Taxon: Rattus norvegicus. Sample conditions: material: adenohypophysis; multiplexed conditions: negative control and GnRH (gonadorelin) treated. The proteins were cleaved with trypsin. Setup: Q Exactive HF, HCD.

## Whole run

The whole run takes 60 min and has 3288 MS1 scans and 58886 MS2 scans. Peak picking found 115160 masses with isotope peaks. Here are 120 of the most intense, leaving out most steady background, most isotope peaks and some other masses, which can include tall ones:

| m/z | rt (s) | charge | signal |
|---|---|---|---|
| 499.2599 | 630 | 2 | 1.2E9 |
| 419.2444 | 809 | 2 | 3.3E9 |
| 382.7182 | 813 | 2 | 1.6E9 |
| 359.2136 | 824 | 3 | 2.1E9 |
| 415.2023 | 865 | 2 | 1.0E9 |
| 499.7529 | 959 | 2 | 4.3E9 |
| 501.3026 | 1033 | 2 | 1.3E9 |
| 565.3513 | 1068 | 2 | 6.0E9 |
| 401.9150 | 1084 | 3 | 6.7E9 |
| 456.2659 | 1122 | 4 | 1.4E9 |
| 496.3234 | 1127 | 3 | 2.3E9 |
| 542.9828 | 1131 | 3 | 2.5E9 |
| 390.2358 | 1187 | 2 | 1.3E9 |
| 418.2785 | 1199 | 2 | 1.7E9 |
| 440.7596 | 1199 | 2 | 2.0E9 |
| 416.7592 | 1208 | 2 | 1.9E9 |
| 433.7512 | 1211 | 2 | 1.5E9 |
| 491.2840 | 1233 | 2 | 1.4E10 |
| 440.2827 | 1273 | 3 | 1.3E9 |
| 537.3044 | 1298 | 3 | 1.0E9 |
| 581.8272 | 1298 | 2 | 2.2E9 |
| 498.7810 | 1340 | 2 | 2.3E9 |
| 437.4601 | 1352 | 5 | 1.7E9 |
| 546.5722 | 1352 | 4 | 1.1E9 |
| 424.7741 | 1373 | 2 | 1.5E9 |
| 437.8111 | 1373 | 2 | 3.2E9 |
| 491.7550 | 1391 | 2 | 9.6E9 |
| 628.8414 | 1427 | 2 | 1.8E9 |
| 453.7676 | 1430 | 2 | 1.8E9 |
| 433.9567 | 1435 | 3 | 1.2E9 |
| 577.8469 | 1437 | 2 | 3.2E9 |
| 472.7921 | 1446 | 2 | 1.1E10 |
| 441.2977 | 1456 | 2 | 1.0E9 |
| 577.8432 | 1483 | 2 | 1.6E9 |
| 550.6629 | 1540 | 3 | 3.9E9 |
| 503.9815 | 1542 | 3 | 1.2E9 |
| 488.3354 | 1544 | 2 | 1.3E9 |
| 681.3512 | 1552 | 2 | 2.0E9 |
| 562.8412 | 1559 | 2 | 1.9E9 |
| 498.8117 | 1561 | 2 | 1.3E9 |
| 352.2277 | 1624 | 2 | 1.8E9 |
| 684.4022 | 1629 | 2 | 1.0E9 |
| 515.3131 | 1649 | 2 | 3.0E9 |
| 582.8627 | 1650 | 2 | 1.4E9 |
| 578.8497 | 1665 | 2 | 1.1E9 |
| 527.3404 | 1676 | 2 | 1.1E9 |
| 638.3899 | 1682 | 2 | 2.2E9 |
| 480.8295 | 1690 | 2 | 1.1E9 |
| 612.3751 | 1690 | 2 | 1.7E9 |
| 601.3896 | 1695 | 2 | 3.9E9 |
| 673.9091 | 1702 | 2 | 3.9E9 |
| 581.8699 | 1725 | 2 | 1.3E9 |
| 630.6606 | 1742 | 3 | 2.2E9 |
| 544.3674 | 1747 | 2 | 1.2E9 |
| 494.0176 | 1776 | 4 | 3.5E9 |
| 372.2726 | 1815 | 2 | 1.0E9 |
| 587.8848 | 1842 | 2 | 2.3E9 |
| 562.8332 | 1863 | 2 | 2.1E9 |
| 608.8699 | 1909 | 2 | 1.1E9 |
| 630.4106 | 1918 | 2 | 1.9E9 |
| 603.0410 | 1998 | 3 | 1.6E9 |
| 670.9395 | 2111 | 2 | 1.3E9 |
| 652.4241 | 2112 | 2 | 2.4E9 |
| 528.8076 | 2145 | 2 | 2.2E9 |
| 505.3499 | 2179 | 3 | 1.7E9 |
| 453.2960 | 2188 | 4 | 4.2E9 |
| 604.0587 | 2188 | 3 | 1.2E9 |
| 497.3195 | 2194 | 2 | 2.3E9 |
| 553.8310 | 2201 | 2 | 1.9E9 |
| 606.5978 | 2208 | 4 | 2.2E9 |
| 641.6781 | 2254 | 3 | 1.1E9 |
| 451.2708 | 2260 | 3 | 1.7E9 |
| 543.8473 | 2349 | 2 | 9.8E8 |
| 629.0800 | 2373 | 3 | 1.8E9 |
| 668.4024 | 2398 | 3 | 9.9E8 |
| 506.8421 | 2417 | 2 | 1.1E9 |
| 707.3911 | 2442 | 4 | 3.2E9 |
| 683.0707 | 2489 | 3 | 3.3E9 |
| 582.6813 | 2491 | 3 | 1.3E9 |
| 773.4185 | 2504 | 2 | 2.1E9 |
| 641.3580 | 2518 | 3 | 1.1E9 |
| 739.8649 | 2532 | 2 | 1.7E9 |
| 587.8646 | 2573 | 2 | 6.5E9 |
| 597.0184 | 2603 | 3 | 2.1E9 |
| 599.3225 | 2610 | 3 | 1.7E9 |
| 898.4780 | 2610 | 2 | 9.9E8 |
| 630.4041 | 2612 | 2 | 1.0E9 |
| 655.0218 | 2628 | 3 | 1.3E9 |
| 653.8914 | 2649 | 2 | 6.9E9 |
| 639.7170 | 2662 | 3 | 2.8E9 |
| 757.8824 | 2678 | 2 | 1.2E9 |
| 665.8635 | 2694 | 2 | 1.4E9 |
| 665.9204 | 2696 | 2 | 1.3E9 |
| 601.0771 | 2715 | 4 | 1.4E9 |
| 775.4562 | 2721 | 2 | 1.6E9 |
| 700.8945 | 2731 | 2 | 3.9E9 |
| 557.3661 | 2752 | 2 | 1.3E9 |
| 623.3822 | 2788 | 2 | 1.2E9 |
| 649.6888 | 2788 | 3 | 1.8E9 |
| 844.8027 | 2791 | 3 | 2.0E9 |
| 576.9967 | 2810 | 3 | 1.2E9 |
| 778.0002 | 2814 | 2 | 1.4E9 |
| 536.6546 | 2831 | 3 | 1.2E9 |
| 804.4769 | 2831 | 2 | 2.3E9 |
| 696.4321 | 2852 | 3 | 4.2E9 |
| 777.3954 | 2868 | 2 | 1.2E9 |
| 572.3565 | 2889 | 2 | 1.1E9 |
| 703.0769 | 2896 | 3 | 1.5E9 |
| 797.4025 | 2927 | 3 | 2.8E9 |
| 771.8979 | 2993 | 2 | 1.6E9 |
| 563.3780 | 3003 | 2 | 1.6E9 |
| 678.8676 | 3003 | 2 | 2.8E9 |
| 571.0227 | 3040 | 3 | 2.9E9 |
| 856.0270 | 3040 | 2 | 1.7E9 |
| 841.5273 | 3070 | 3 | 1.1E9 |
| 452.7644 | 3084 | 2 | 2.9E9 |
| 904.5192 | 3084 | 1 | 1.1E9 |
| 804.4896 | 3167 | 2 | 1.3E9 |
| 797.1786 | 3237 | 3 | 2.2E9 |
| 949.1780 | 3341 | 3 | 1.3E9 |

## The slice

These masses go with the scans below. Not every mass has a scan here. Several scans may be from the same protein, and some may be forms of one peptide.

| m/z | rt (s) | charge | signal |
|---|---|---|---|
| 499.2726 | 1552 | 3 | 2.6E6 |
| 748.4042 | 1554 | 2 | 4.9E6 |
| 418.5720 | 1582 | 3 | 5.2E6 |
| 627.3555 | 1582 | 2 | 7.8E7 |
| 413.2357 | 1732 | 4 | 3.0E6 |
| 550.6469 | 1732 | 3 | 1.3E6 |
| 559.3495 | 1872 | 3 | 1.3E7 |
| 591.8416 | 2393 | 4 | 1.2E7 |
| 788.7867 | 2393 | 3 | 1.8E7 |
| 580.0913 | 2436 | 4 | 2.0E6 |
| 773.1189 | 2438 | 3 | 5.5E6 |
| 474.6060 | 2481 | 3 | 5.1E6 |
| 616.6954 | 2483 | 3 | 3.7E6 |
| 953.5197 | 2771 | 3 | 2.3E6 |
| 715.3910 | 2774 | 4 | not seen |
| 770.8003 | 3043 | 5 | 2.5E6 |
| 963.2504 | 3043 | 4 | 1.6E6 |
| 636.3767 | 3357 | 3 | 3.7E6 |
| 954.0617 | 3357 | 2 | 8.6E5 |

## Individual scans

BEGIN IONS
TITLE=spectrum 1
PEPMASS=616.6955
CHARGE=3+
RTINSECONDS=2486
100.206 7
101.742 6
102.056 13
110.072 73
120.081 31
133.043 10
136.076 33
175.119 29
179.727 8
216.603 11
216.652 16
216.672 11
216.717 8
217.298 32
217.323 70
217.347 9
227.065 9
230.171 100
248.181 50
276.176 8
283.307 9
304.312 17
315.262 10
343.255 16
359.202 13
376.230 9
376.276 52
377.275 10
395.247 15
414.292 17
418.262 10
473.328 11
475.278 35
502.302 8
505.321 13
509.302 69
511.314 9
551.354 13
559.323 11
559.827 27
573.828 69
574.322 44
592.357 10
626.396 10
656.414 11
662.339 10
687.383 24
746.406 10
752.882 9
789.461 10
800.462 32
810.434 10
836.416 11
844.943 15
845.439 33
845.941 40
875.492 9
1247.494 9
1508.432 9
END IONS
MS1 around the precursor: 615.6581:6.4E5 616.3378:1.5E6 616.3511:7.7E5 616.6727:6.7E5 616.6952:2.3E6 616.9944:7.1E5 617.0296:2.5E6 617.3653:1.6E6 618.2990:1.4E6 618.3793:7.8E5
Peak assignments: 175.119 [y1] | 359.202 [y3] | 559.323 [y5] | 687.383 [y6] | 800.462 [y7] | 414.292 [b2] | 551.354 [b3] | 276.176 [b3++] | 475.278 [b7++] | 110.072 [immonium H] | 230.171 [intact tag]
Best hit: [TMT6plex]-ALHLGNNVLQSLPSR, 95%

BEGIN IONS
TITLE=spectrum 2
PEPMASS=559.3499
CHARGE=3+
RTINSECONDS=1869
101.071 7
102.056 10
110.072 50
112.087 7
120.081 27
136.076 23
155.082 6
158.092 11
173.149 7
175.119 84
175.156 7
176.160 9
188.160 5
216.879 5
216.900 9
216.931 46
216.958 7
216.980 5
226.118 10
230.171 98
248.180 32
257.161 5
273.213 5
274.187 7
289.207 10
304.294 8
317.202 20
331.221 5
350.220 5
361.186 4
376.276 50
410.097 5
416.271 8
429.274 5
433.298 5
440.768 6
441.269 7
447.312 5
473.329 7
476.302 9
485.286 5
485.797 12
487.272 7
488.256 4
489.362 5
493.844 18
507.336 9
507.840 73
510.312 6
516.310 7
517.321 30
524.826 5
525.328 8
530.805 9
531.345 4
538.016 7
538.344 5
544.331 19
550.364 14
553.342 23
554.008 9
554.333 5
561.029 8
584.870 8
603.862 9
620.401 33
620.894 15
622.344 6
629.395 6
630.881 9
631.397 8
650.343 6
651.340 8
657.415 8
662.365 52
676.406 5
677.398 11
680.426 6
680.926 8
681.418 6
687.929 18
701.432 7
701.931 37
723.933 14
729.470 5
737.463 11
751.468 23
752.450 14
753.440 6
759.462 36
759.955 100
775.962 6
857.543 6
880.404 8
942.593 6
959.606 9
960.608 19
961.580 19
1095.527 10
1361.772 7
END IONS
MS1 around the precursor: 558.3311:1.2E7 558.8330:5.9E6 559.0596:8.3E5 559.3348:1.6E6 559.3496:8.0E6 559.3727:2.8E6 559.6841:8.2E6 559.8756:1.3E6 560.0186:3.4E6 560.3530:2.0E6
Peak assignments: 175.119 [y1] | 274.187 [y2] | 662.365 [y6] | 510.312 [y7++] | 630.881 [y9++] | 680.426 [y10++] | 317.202 [b1] | 416.271 [b2] | 544.331 [b3] | 657.415 [b4] | 507.840 [b5++] | 584.870 [b7++] | 620.401 [b8++] | 701.931 [b9++] | 751.468 [b10++] | 158.092 [y1-NH3] | 257.161 [y2-NH3] | 289.207 [a1] | 553.342 [precursor-H2O+++] | 226.118 [internal PGA] | 101.071 [immonium Q] | 112.087 [immonium R-NH3] | 136.076 [immonium Y] | 230.171 [intact tag] | 680.926 [y10++ isotope]
Best hit: [TMT6plex]-SVQLK[TMT6plex]PGAYVR, 99%

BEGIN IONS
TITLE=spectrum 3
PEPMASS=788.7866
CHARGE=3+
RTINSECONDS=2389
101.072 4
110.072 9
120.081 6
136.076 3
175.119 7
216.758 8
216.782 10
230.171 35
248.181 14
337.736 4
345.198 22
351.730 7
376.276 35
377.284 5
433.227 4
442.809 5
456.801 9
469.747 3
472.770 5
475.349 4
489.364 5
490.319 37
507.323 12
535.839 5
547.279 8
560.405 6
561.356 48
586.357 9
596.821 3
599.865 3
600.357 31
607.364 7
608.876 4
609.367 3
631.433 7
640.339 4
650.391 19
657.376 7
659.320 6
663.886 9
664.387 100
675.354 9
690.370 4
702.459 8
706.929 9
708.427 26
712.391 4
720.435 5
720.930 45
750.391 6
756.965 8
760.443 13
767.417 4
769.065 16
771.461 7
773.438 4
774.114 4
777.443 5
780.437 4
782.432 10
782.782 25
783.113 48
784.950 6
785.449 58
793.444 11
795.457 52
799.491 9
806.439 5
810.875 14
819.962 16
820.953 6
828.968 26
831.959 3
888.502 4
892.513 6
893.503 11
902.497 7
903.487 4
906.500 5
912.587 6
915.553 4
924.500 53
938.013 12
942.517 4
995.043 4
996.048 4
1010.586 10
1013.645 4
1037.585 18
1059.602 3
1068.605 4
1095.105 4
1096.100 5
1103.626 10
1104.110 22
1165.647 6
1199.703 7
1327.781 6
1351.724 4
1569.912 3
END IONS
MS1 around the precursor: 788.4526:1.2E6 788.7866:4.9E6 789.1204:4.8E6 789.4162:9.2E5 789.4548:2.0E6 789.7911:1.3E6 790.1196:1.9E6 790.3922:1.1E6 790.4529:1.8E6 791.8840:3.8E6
Peak assignments: 376.276 [y1] | 490.319 [y2] | 561.356 [y3] | 708.427 [y4] | 795.457 [y5] | 924.500 [y6] | 1037.585 [y7] | 1165.647 [y8] | 1351.724 [y10] | 831.959 [y13++] | 1010.586 [y14++] | 345.198 [b1] | 702.459 [b2] | 351.730 [b2++] | 912.587 [b4] | 456.801 [b4++] | 1013.645 [b5] | 507.323 [b5++] | 535.839 [b6++] | 1199.703 [b7] | 600.357 [b7++] | 1327.781 [b8] | 664.387 [b8++] | 720.930 [b9++] | 1569.912 [b10] | 785.449 [b10++] | 828.968 [b11++] | 902.497 [b12++] | 938.013 [b13++] | 995.043 [b14++] | 777.443 [y5-H2O] | 906.500 [y6-H2O] | 819.962 [b11-H2O++] | 893.503 [b12-H2O++] | 782.782 [precursor-H2O+++] | 783.113 [precursor-NH3+++] | 101.072 [immonium Q] | 120.081 [immonium F] | 230.171 [intact tag]
Best hit: [TMT6plex]-DK[TMT6plex]PLTGEQIESFANK[TMT6plex], 99%

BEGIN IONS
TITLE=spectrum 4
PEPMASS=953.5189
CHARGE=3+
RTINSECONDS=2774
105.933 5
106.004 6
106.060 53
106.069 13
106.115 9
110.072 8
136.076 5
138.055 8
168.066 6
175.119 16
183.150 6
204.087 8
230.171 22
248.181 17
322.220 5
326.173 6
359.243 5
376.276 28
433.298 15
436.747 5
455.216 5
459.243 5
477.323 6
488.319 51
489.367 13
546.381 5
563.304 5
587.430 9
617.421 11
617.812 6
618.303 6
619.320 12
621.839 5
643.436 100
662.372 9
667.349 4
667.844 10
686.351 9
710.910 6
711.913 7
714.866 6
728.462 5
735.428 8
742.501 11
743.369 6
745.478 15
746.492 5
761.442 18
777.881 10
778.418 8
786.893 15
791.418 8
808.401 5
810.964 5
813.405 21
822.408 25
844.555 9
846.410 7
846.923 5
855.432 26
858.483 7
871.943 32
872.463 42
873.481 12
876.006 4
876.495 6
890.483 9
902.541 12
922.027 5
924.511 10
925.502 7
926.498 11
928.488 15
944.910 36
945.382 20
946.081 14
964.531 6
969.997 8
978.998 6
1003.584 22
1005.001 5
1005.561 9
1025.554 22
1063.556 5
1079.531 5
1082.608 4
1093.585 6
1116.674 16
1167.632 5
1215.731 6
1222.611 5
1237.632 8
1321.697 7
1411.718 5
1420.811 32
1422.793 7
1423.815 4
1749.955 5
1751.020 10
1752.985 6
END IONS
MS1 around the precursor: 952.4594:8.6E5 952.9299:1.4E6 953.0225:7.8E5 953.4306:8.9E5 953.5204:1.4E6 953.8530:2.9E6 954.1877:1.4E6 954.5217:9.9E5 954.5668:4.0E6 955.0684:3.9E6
Peak assignments: 376.276 [y1] | 433.298 [y2] | 546.381 [y3] | 643.436 [y4] | 322.220 [y4++] | 742.501 [y5] | 902.541 [y6] | 1003.584 [y7] | 1116.674 [y8] | 1215.731 [y9] | 735.428 [b4] | 436.747 [b5++] | 1082.608 [b7] | 621.839 [b8++] | 686.351 [b9++] | 714.866 [b10++] | 743.369 [b11++] | 786.893 [b12++] | 822.408 [b13++] | 871.943 [b14++] | 928.488 [b15++] | 978.998 [b16++] | 359.243 [y1-NH3] | 777.881 [b12-H2O++] | 813.405 [b13-H2O++] | 969.997 [b16-H2O++] | 110.072 [immonium H] | 136.076 [immonium Y] | 230.171 [intact tag]
Best hit: [TMT6plex]-LQYTHPLC[Carbamidomethyl]EGGSAVLTC[Carbamidomethyl]VPLGK[TMT6plex], 99%

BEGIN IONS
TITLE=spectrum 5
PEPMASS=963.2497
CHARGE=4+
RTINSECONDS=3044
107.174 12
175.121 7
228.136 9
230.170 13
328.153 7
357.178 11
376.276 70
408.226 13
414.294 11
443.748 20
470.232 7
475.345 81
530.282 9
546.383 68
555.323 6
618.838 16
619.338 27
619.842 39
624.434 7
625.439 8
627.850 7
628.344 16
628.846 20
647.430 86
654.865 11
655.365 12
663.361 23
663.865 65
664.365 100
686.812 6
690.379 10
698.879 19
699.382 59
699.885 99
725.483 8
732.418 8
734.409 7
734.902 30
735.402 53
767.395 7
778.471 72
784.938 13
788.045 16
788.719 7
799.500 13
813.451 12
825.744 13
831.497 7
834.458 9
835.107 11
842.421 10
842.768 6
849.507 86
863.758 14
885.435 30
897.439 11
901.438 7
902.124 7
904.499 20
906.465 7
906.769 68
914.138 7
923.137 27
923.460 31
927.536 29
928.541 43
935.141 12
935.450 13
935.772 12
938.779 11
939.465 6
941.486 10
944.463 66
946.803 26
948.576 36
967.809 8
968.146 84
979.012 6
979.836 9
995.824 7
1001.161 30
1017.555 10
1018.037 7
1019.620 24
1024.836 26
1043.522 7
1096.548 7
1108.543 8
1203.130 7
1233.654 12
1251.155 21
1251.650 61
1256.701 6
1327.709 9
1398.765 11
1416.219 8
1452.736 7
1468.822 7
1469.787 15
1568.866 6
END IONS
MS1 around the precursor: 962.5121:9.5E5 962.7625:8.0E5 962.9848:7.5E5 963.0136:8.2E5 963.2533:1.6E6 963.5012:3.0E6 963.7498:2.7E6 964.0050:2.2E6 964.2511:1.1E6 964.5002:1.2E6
Peak assignments: 376.276 [y1] | 475.345 [y2] | 546.383 [y3] | 647.430 [y4] | 778.471 [y5] | 849.507 [y6] | 948.576 [y7] | 1019.620 [y8] | 530.282 [b3] | 686.812 [b10++] | 979.012 [b13++] | 1043.522 [b14++] | 788.045 [b16+++] | 825.744 [b17+++] | 863.758 [b18+++] | 906.769 [b19+++] | 1416.219 [b20++] | 944.463 [b20+++] | 968.146 [b21+++] | 1001.161 [b22+++] | 1024.836 [b23+++] | 831.497 [y6-H2O] | 1398.765 [y21-H2O++] | 357.178 [internal INE] | 230.170 [intact tag]
Best hit: [TMT6plex]-GQDM[Oxidation]ETEAHQNK[TMT6plex]LEEM[Oxidation]INELAVAMTAVK[TMT6plex], 99%

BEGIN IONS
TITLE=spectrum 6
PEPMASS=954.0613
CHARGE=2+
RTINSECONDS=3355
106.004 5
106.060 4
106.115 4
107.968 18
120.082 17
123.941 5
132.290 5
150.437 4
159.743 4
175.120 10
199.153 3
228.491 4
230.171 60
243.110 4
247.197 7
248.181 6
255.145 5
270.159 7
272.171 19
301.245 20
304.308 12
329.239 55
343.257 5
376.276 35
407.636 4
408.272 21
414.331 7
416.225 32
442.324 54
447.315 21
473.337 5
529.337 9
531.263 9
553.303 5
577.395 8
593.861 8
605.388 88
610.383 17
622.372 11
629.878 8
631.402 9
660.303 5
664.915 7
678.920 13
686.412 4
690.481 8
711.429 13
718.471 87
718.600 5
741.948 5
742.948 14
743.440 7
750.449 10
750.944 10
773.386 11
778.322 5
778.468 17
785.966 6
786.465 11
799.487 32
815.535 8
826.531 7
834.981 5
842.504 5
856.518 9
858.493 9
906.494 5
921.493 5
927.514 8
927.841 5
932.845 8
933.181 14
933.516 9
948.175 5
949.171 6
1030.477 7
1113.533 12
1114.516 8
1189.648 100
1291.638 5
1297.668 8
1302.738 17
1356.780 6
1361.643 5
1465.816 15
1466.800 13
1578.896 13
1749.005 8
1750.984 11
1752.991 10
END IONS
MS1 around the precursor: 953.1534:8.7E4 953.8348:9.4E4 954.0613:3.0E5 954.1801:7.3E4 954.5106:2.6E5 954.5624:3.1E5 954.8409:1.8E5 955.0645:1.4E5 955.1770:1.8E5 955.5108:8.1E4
Peak assignments: 376.276 [y1] | 447.315 [y2] | 610.383 [y3] | 711.429 [y4] | 858.493 [y5] | 1189.648 [y8] | 1302.738 [y9] | 1465.816 [y10] | 1578.896 [y11] | 329.239 [b1] | 442.324 [b2] | 605.388 [b3] | 718.471 [b4] | 815.535 [b5] | 301.245 [a1] | 414.331 [a2] | 577.395 [a3] | 690.481 [a4] | 120.082 [immonium F] | 230.171 [intact tag]
Best hit: [TMT6plex]-VLYLPSFFTYAK[TMT6plex], 99%

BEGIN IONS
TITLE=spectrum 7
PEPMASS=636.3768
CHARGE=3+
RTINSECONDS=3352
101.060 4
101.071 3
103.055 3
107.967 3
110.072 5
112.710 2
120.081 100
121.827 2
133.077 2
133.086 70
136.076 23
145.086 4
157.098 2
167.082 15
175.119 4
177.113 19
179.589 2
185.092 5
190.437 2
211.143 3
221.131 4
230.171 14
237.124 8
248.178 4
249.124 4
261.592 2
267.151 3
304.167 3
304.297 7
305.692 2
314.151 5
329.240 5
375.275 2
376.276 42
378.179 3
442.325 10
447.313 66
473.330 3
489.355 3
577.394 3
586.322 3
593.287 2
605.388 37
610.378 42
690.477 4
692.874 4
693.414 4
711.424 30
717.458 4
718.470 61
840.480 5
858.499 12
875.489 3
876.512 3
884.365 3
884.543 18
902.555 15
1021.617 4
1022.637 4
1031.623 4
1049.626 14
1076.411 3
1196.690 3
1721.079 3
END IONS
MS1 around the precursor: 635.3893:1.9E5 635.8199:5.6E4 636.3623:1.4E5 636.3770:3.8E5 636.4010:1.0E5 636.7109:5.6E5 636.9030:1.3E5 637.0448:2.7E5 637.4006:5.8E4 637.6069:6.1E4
Same neutral mass as scan 6, at another charge and at about the same time. Recurring here: scan 6's b2, b3, b4, y1, y2, y3, y4 and y5.
Peak assignments: 376.276 [y1] | 447.313 [y2] | 610.378 [y3] | 305.692 [y3++] | 711.424 [y4] | 858.499 [y5] | 329.240 [b1] | 442.325 [b2] | 605.388 [b3] | 718.470 [b4] | 902.555 [b6] | 1049.626 [b7] | 1196.690 [b8] | 693.414 [y4-H2O] | 840.480 [y5-H2O] | 586.322 [y8-H2O++] | 884.543 [b6-H2O] | 1031.623 [b7-H2O] | 577.394 [a3] | 690.477 [a4] | 157.098 [internal PS-CO] | 167.082 [internal PS-H2O] | 185.092 [internal PS] | 211.143 [internal LP] | 221.131 [internal FT-CO] | 249.124 [internal FT] | 120.081 [immonium F] | 136.076 [immonium Y] | 230.171 [intact tag]
Best hit: [TMT6plex]-VLYLPSFFTYAK[TMT6plex], 99%

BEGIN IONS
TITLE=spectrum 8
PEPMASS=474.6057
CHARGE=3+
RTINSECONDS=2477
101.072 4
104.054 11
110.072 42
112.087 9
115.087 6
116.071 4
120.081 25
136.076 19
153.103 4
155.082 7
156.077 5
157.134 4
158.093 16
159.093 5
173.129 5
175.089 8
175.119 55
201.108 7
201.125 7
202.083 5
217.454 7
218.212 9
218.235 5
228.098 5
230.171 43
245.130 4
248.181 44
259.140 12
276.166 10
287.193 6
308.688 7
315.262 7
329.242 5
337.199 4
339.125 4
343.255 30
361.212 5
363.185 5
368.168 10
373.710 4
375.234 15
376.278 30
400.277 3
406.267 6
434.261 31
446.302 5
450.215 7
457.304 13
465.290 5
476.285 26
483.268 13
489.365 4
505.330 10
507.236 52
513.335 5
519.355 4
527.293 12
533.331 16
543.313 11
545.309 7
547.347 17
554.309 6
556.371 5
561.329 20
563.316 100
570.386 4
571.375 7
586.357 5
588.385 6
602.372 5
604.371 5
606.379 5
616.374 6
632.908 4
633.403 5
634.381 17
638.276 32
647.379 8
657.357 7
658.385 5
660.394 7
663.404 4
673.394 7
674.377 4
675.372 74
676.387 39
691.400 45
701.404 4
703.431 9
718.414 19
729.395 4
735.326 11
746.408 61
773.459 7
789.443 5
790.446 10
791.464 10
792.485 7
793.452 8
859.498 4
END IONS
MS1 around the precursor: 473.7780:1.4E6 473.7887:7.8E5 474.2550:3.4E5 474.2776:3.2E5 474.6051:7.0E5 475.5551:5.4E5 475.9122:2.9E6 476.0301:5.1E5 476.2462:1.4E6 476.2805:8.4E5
Peak assignments: 175.119 [y1] | 276.166 [y2] | 375.234 [y3] | 476.285 [y4] | 563.316 [y5] | 343.255 [b1] | 561.329 [b3] | 675.372 [b4] | 746.408 [b5] | 859.498 [b6] | 158.093 [y1-NH3] | 259.140 [y2-NH3] | 545.309 [y5-H2O] | 658.385 [y6-H2O] | 543.313 [b3-H2O] | 657.357 [b4-H2O] | 315.262 [a1] | 446.302 [a2] | 533.331 [a3] | 647.379 [a4] | 718.414 [a5] | 104.054 [immonium M] | 112.087 [immonium R-NH3] | 230.171 [intact tag]
Best hit: [TMT6plex]-LMSNALSTVTR, 99%

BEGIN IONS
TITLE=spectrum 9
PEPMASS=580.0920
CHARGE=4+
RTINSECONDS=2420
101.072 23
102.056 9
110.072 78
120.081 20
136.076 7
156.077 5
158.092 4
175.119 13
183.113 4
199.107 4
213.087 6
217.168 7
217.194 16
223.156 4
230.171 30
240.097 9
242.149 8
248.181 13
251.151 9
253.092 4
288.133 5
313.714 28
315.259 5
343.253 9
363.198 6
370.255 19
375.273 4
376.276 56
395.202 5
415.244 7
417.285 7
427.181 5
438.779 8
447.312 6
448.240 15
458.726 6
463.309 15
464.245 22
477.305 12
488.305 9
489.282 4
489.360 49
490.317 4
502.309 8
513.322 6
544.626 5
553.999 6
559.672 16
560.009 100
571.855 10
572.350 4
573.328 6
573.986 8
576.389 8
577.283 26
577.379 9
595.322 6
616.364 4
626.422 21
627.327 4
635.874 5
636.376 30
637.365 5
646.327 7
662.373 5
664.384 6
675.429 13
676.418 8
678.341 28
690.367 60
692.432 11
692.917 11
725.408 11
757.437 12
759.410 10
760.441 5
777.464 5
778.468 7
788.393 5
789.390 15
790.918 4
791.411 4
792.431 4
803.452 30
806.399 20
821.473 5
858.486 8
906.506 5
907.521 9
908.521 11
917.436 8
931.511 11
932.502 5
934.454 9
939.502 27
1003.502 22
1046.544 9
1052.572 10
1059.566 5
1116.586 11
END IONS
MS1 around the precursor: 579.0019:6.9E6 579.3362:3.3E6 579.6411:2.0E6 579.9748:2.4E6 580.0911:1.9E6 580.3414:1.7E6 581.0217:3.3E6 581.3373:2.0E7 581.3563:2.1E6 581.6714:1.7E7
Peak assignments: 376.276 [y1] | 490.317 [y2] | 676.418 [y4] | 417.285 [b3++] | 571.855 [b6++] | 636.376 [b7++] | 692.917 [b8++] | 757.437 [b9++] | 821.473 [b10++] | 101.072 [immonium Q] | 102.056 [immonium E] | 120.081 [immonium F] | 230.171 [intact tag]
Best hit: [TMT6plex]-K[TMT6plex]VFPPDEIEQVSNK[TMT6plex], 90%

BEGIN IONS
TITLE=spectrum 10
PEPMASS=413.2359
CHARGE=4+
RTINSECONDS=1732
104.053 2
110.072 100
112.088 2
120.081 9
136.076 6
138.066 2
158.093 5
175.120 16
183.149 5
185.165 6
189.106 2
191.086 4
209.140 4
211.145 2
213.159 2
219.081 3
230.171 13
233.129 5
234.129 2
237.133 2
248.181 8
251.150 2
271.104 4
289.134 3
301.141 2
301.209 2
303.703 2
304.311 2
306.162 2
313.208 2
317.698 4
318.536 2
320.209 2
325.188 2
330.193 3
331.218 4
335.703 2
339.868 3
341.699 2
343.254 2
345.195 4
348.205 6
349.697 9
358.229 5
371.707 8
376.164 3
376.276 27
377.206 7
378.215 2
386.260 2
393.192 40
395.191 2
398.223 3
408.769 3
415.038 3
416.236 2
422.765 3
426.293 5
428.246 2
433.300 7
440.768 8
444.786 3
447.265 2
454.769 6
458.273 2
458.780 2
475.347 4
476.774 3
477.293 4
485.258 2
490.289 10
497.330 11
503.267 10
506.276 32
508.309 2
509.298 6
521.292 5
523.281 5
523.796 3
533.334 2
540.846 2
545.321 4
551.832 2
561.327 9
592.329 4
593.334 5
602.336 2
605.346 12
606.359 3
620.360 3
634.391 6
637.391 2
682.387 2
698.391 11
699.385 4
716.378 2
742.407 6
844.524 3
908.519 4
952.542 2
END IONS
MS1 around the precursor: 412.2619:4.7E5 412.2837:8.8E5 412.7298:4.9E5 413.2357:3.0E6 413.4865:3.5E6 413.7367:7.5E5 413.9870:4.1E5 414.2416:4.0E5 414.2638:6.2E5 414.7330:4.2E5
Peak assignments: 175.120 [y1] | 306.162 [y2] | 393.192 [y3] | 506.276 [y4] | 605.346 [y5] | 742.407 [y6] | 371.707 [y6++] | 428.246 [y7++] | 952.542 [y8] | 476.774 [y8++] | 377.206 [b1] | 490.289 [b2] | 561.327 [b3] | 698.391 [b4] | 349.697 [b4++] | 398.223 [b5++] | 908.519 [b6] | 454.769 [b6++] | 158.093 [y1-NH3] | 289.134 [y2-NH3] | 376.164 [y3-NH3] | 426.293 [b2-CH4SO] | 497.330 [b3-CH4SO] | 634.391 [b4-CH4SO] | 844.524 [b6-CH4SO] | 620.360 [b9-H2O++] | 533.334 [a3] | 183.149 [internal PL-CO] | 185.165 [internal VI-CO] | 191.086 [internal SM-CO] | 209.140 [internal HV-CO] | 211.145 [internal PL] | 213.159 [internal VI] | 219.081 [internal SM] | 237.133 [internal HV] | 251.150 [internal LH] | 348.205 [internal HPL] | 104.053 [immonium M] | 110.072 [immonium H] | 112.088 [immonium R-NH3] | 230.171 [intact tag]
Best hit: [TMT6plex]-M[Oxidation]LAHPLHVISMR, 99%

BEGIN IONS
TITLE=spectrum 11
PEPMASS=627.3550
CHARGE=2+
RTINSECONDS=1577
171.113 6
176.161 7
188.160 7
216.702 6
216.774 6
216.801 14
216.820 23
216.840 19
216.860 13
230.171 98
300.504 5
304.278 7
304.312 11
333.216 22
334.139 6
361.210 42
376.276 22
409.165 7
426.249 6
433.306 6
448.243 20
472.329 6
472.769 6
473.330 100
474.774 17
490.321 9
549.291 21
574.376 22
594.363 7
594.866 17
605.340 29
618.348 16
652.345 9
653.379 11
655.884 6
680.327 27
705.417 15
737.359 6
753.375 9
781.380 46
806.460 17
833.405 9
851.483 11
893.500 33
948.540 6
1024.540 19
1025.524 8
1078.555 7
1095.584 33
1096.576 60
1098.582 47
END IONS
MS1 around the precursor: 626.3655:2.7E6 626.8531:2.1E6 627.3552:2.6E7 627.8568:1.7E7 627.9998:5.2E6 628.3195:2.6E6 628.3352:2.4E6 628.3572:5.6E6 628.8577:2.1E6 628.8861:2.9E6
Peak assignments: 376.276 [y1] | 473.330 [y2] | 574.376 [y3] | 705.417 [y4] | 806.460 [y5] | 893.500 [y6] | 361.210 [b1] | 448.243 [b2] | 549.291 [b3] | 680.327 [b4] | 781.380 [b5] | 333.216 [a1] | 618.348 [precursor-H2O++] | 230.171 [intact tag]
Best hit: [TMT6plex]-MSTMTPK[TMT6plex], 99%

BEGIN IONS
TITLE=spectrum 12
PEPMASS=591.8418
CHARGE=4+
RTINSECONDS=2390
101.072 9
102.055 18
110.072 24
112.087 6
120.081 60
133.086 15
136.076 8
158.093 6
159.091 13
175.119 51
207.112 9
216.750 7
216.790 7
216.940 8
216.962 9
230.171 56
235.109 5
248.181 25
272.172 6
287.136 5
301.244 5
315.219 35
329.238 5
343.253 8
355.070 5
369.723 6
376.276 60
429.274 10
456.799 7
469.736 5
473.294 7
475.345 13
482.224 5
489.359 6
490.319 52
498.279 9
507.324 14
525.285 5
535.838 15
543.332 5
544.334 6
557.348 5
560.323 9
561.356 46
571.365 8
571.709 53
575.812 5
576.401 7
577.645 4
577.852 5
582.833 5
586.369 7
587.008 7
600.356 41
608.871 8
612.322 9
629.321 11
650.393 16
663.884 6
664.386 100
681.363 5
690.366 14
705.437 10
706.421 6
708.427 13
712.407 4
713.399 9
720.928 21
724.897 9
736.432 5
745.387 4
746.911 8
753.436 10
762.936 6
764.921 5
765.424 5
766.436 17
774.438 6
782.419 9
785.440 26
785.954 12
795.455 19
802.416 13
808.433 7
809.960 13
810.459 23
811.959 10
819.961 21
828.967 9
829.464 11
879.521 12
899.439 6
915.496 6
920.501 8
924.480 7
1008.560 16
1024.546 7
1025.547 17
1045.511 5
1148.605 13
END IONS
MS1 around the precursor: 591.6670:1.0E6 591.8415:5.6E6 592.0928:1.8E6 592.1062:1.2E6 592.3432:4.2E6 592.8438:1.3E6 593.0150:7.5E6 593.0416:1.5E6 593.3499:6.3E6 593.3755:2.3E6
Same neutral mass as scan 3, at another charge and at about the same time. The peaks in common include scan 3's b9++, b10++, b11++, y1, y2, y3, y4 and y5.
Peak assignments: 376.276 [y1] | 490.319 [y2] | 561.356 [y3] | 708.427 [y4] | 795.455 [y5] | 456.799 [b4++] | 507.324 [b5++] | 535.838 [b6++] | 600.356 [b7++] | 664.386 [b8++] | 720.928 [b9++] | 785.440 [b10++] | 828.967 [b11++] | 473.294 [y2-NH3] | 544.334 [y3-NH3] | 1148.605 [y8-NH3] | 712.407 [b9-NH3++] | 819.961 [b11-H2O++] | 101.072 [immonium Q] | 102.055 [immonium E] | 120.081 [immonium F] | 230.171 [intact tag] | 829.464 [b11++ isotope]
Best hit: [TMT6plex]-DK[TMT6plex]PLTGEQIESFANK[TMT6plex], 99%

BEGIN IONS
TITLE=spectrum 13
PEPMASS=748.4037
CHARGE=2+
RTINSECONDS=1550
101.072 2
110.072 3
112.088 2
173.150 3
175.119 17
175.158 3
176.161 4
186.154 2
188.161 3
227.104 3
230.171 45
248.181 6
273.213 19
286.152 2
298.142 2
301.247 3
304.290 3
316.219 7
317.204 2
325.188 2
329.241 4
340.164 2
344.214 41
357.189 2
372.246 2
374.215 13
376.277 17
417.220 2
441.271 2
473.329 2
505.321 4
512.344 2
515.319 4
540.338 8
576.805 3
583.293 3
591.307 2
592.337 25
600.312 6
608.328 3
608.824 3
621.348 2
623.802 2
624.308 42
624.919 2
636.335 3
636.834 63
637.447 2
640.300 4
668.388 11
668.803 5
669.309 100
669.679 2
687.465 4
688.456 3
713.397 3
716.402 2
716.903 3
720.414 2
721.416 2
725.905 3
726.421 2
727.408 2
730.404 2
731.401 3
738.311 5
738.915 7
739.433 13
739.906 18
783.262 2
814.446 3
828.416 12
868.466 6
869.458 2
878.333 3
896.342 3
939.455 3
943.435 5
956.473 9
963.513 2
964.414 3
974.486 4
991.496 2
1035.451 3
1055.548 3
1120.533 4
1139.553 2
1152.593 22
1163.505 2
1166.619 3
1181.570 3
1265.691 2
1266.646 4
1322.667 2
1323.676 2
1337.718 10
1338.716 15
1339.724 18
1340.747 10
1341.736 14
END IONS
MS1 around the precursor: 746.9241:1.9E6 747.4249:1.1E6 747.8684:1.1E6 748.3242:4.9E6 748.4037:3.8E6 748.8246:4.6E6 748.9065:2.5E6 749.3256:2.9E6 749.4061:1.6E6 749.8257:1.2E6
Peak assignments: 376.277 [y1] | 505.321 [y2] | 956.473 [y5] | 1055.548 [y6] | 1152.593 [y7] | 576.805 [y7++] | 344.214 [b1] | 441.271 [b2] | 540.338 [b3] | 668.388 [b4] | 828.416 [b5] | 991.496 [b6] | 1120.533 [b7] | 939.455 [y5-NH3] | 316.219 [a1] | 512.344 [a3] | 101.072 [immonium Q] | 230.171 [intact tag]
Best hit: [TMT6plex]-NPVQC[Carbamidomethyl]YEK[TMT6plex], 99%

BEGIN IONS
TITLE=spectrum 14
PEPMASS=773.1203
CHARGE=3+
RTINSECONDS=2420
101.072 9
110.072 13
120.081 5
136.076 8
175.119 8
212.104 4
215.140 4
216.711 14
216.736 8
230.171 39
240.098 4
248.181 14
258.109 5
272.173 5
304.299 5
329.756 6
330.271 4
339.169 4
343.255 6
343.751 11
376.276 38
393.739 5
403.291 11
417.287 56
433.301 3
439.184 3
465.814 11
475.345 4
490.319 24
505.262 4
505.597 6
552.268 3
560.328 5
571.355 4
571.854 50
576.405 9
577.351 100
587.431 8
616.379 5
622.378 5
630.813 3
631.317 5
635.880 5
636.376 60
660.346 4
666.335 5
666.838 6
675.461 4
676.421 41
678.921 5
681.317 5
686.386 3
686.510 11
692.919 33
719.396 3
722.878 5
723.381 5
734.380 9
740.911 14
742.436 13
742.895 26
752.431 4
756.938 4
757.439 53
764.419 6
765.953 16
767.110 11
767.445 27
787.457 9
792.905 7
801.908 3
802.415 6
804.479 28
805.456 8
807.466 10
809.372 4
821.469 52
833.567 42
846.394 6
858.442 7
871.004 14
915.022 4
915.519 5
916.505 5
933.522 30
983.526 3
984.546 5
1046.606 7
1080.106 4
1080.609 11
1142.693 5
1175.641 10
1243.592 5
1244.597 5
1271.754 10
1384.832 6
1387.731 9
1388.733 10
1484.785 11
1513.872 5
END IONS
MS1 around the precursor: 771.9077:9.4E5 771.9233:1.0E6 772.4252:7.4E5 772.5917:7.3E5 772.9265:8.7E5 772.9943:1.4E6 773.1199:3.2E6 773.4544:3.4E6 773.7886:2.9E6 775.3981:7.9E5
The same neutral mass as scan 9, in a different charge state and at about the same time. The peaks in common include scan 9's b6++, b7++, b8++, b9++, b10++, y1, y2 and y4.
Peak assignments: 376.276 [y1] | 490.319 [y2] | 577.351 [y3] | 676.421 [y4] | 804.479 [y5] | 933.522 [y6] | 1046.606 [y7] | 1175.641 [y8] | 1387.731 [y10] | 1484.785 [y11] | 742.895 [y11++] | 587.431 [b1] | 343.751 [b2++] | 833.567 [b3] | 417.287 [b3++] | 465.814 [b4++] | 1142.693 [b6] | 571.854 [b6++] | 1271.754 [b7] | 636.376 [b7++] | 1384.832 [b8] | 692.919 [b8++] | 1513.872 [b9] | 757.439 [b9++] | 821.469 [b10++] | 871.004 [b11++] | 560.328 [y3-NH3] | 787.457 [y5-NH3] | 393.739 [y5-H2O++] | 915.519 [y6-H2O] | 734.380 [y11-NH3++] | 767.110 [precursor-H2O+++] | 767.445 [precursor-NH3+++] | 240.098 [internal EQ-H2O] | 258.109 [internal EQ] | 439.184 [internal PPDE] | 552.268 [internal PPDEI] | 101.072 [immonium Q] | 120.081 [immonium F] | 230.171 [intact tag] | 1388.733 [y10 isotope]
Best hit: [TMT6plex]-K[TMT6plex]VFPPDEIEQVSNK[TMT6plex], 99%

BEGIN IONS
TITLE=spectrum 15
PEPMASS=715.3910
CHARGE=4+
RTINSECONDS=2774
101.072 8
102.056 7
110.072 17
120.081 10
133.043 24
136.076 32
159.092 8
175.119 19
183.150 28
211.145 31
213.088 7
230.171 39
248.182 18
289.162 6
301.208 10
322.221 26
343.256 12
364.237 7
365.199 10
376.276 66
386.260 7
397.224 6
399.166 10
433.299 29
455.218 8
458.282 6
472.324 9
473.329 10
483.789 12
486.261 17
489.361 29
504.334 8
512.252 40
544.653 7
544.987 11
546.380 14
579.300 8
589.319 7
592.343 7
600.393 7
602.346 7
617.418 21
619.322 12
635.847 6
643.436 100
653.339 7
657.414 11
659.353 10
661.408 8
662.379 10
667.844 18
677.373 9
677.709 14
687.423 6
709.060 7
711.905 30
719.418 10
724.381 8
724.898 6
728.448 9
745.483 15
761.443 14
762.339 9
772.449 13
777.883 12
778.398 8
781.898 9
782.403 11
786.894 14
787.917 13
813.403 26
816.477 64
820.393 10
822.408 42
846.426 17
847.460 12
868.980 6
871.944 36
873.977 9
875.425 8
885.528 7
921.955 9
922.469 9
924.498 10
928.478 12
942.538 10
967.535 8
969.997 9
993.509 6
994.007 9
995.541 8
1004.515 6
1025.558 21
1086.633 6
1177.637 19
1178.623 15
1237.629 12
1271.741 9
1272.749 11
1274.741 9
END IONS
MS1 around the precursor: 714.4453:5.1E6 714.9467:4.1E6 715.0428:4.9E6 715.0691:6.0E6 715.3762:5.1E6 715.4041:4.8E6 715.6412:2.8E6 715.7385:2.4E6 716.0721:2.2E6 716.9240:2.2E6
Same neutral mass as scan 4, at another charge and at about the same time. Shared peaks include that scan's b13++, b14++, b15++, y1, y2, y3, y4 and y4++.
Peak assignments: 376.276 [y1] | 433.299 [y2] | 546.380 [y3] | 643.436 [y4] | 322.221 [y4++] | 343.256 [b1] | 786.894 [b12++] | 822.408 [b13++] | 871.944 [b14++] | 928.478 [b15++] | 777.883 [b12-H2O++] | 813.403 [b13-H2O++] | 969.997 [b16-H2O++] | 101.072 [immonium Q] | 102.056 [immonium E] | 110.072 [immonium H] | 133.043 [immonium C(cam)] | 136.076 [immonium Y] | 230.171 [intact tag]
Best hit: [TMT6plex]-LQYTHPLC[Carbamidomethyl]EGGSAVLTC[Carbamidomethyl]VPLGK[TMT6plex], 90%

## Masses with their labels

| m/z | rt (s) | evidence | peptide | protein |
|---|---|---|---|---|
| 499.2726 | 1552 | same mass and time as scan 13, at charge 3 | [TMT6plex]-NPVQC[Carbamidomethyl]YEK[TMT6plex] | Thoc1 |
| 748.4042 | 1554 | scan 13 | [TMT6plex]-NPVQC[Carbamidomethyl]YEK[TMT6plex] | Thoc1 |
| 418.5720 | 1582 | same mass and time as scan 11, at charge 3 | [TMT6plex]-MSTMTPK[TMT6plex] | Tmed2 |
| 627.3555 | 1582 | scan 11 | [TMT6plex]-MSTMTPK[TMT6plex] | Tmed2 |
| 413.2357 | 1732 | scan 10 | [TMT6plex]-M[Oxidation]LAHPLHVISMR | Mtch1 |
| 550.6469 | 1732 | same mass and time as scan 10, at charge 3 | [TMT6plex]-M[Oxidation]LAHPLHVISMR | Mtch1 |
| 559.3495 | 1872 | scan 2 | [TMT6plex]-SVQLK[TMT6plex]PGAYVR | Fbxo7 |
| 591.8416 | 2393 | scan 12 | [TMT6plex]-DK[TMT6plex]PLTGEQIESFANK[TMT6plex] | Thoc1 |
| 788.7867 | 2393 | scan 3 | [TMT6plex]-DK[TMT6plex]PLTGEQIESFANK[TMT6plex] | Thoc1 |
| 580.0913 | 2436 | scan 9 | [TMT6plex]-K[TMT6plex]VFPPDEIEQVSNK[TMT6plex] | Mtch1 |
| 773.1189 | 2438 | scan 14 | [TMT6plex]-K[TMT6plex]VFPPDEIEQVSNK[TMT6plex] | Mtch1 |
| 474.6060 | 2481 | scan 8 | [TMT6plex]-LMSNALSTVTR | Mtch1 |
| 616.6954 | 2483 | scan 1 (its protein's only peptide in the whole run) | [TMT6plex]-ALHLGNNVLQSLPSR | Lrrc8a (rests on one peptide) |
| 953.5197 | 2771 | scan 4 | [TMT6plex]-LQYTHPLC[Carbamidomethyl]EGGSAVLTC[Carbamidomethyl]VPLGK[TMT6plex] | Fbxo7 |
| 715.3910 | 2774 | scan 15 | [TMT6plex]-LQYTHPLC[Carbamidomethyl]EGGSAVLTC[Carbamidomethyl]VPLGK[TMT6plex] | Fbxo7 |
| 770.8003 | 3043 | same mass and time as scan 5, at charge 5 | [TMT6plex]-GQDM[Oxidation]ETEAHQNK[TMT6plex]LEEM[Oxidation]INELAVAMTAVK[TMT6plex] | Tmed2 |
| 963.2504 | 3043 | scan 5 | [TMT6plex]-GQDM[Oxidation]ETEAHQNK[TMT6plex]LEEM[Oxidation]INELAVAMTAVK[TMT6plex] | Tmed2 |
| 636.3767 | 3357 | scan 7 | [TMT6plex]-VLYLPSFFTYAK[TMT6plex] | Mtch1 |
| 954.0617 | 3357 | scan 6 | [TMT6plex]-VLYLPSFFTYAK[TMT6plex] | Mtch1 |

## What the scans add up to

- Scans 2, 4 and 15: 2 peptides of F-box only protein 7 (Fbxo7, Q68FS3). These scans cover residues 236-257 and 276-286 of its 522 residues.
- Scans 3, 12 and 13: 2 peptides of THO complex subunit 1 (Thoc1, A0ABK0LAE4). These scans cover residues 265-272 and 584-598 of its 675 residues.
- Scans 5 and 11: 2 peptides of Transmembrane emp24 domain-containing protein 2 (Tmed2, Q63524). These scans cover residues 98-104 and 118-145 of its 201 residues.
- Scans 6, 7, 8, 9, 10 and 14: 4 peptides of Mitochondrial carrier homolog 1 (Mtch1, B0BN30). These scans cover residues 126-137, 156-166, 171-184 and 210-221 of its 389 residues.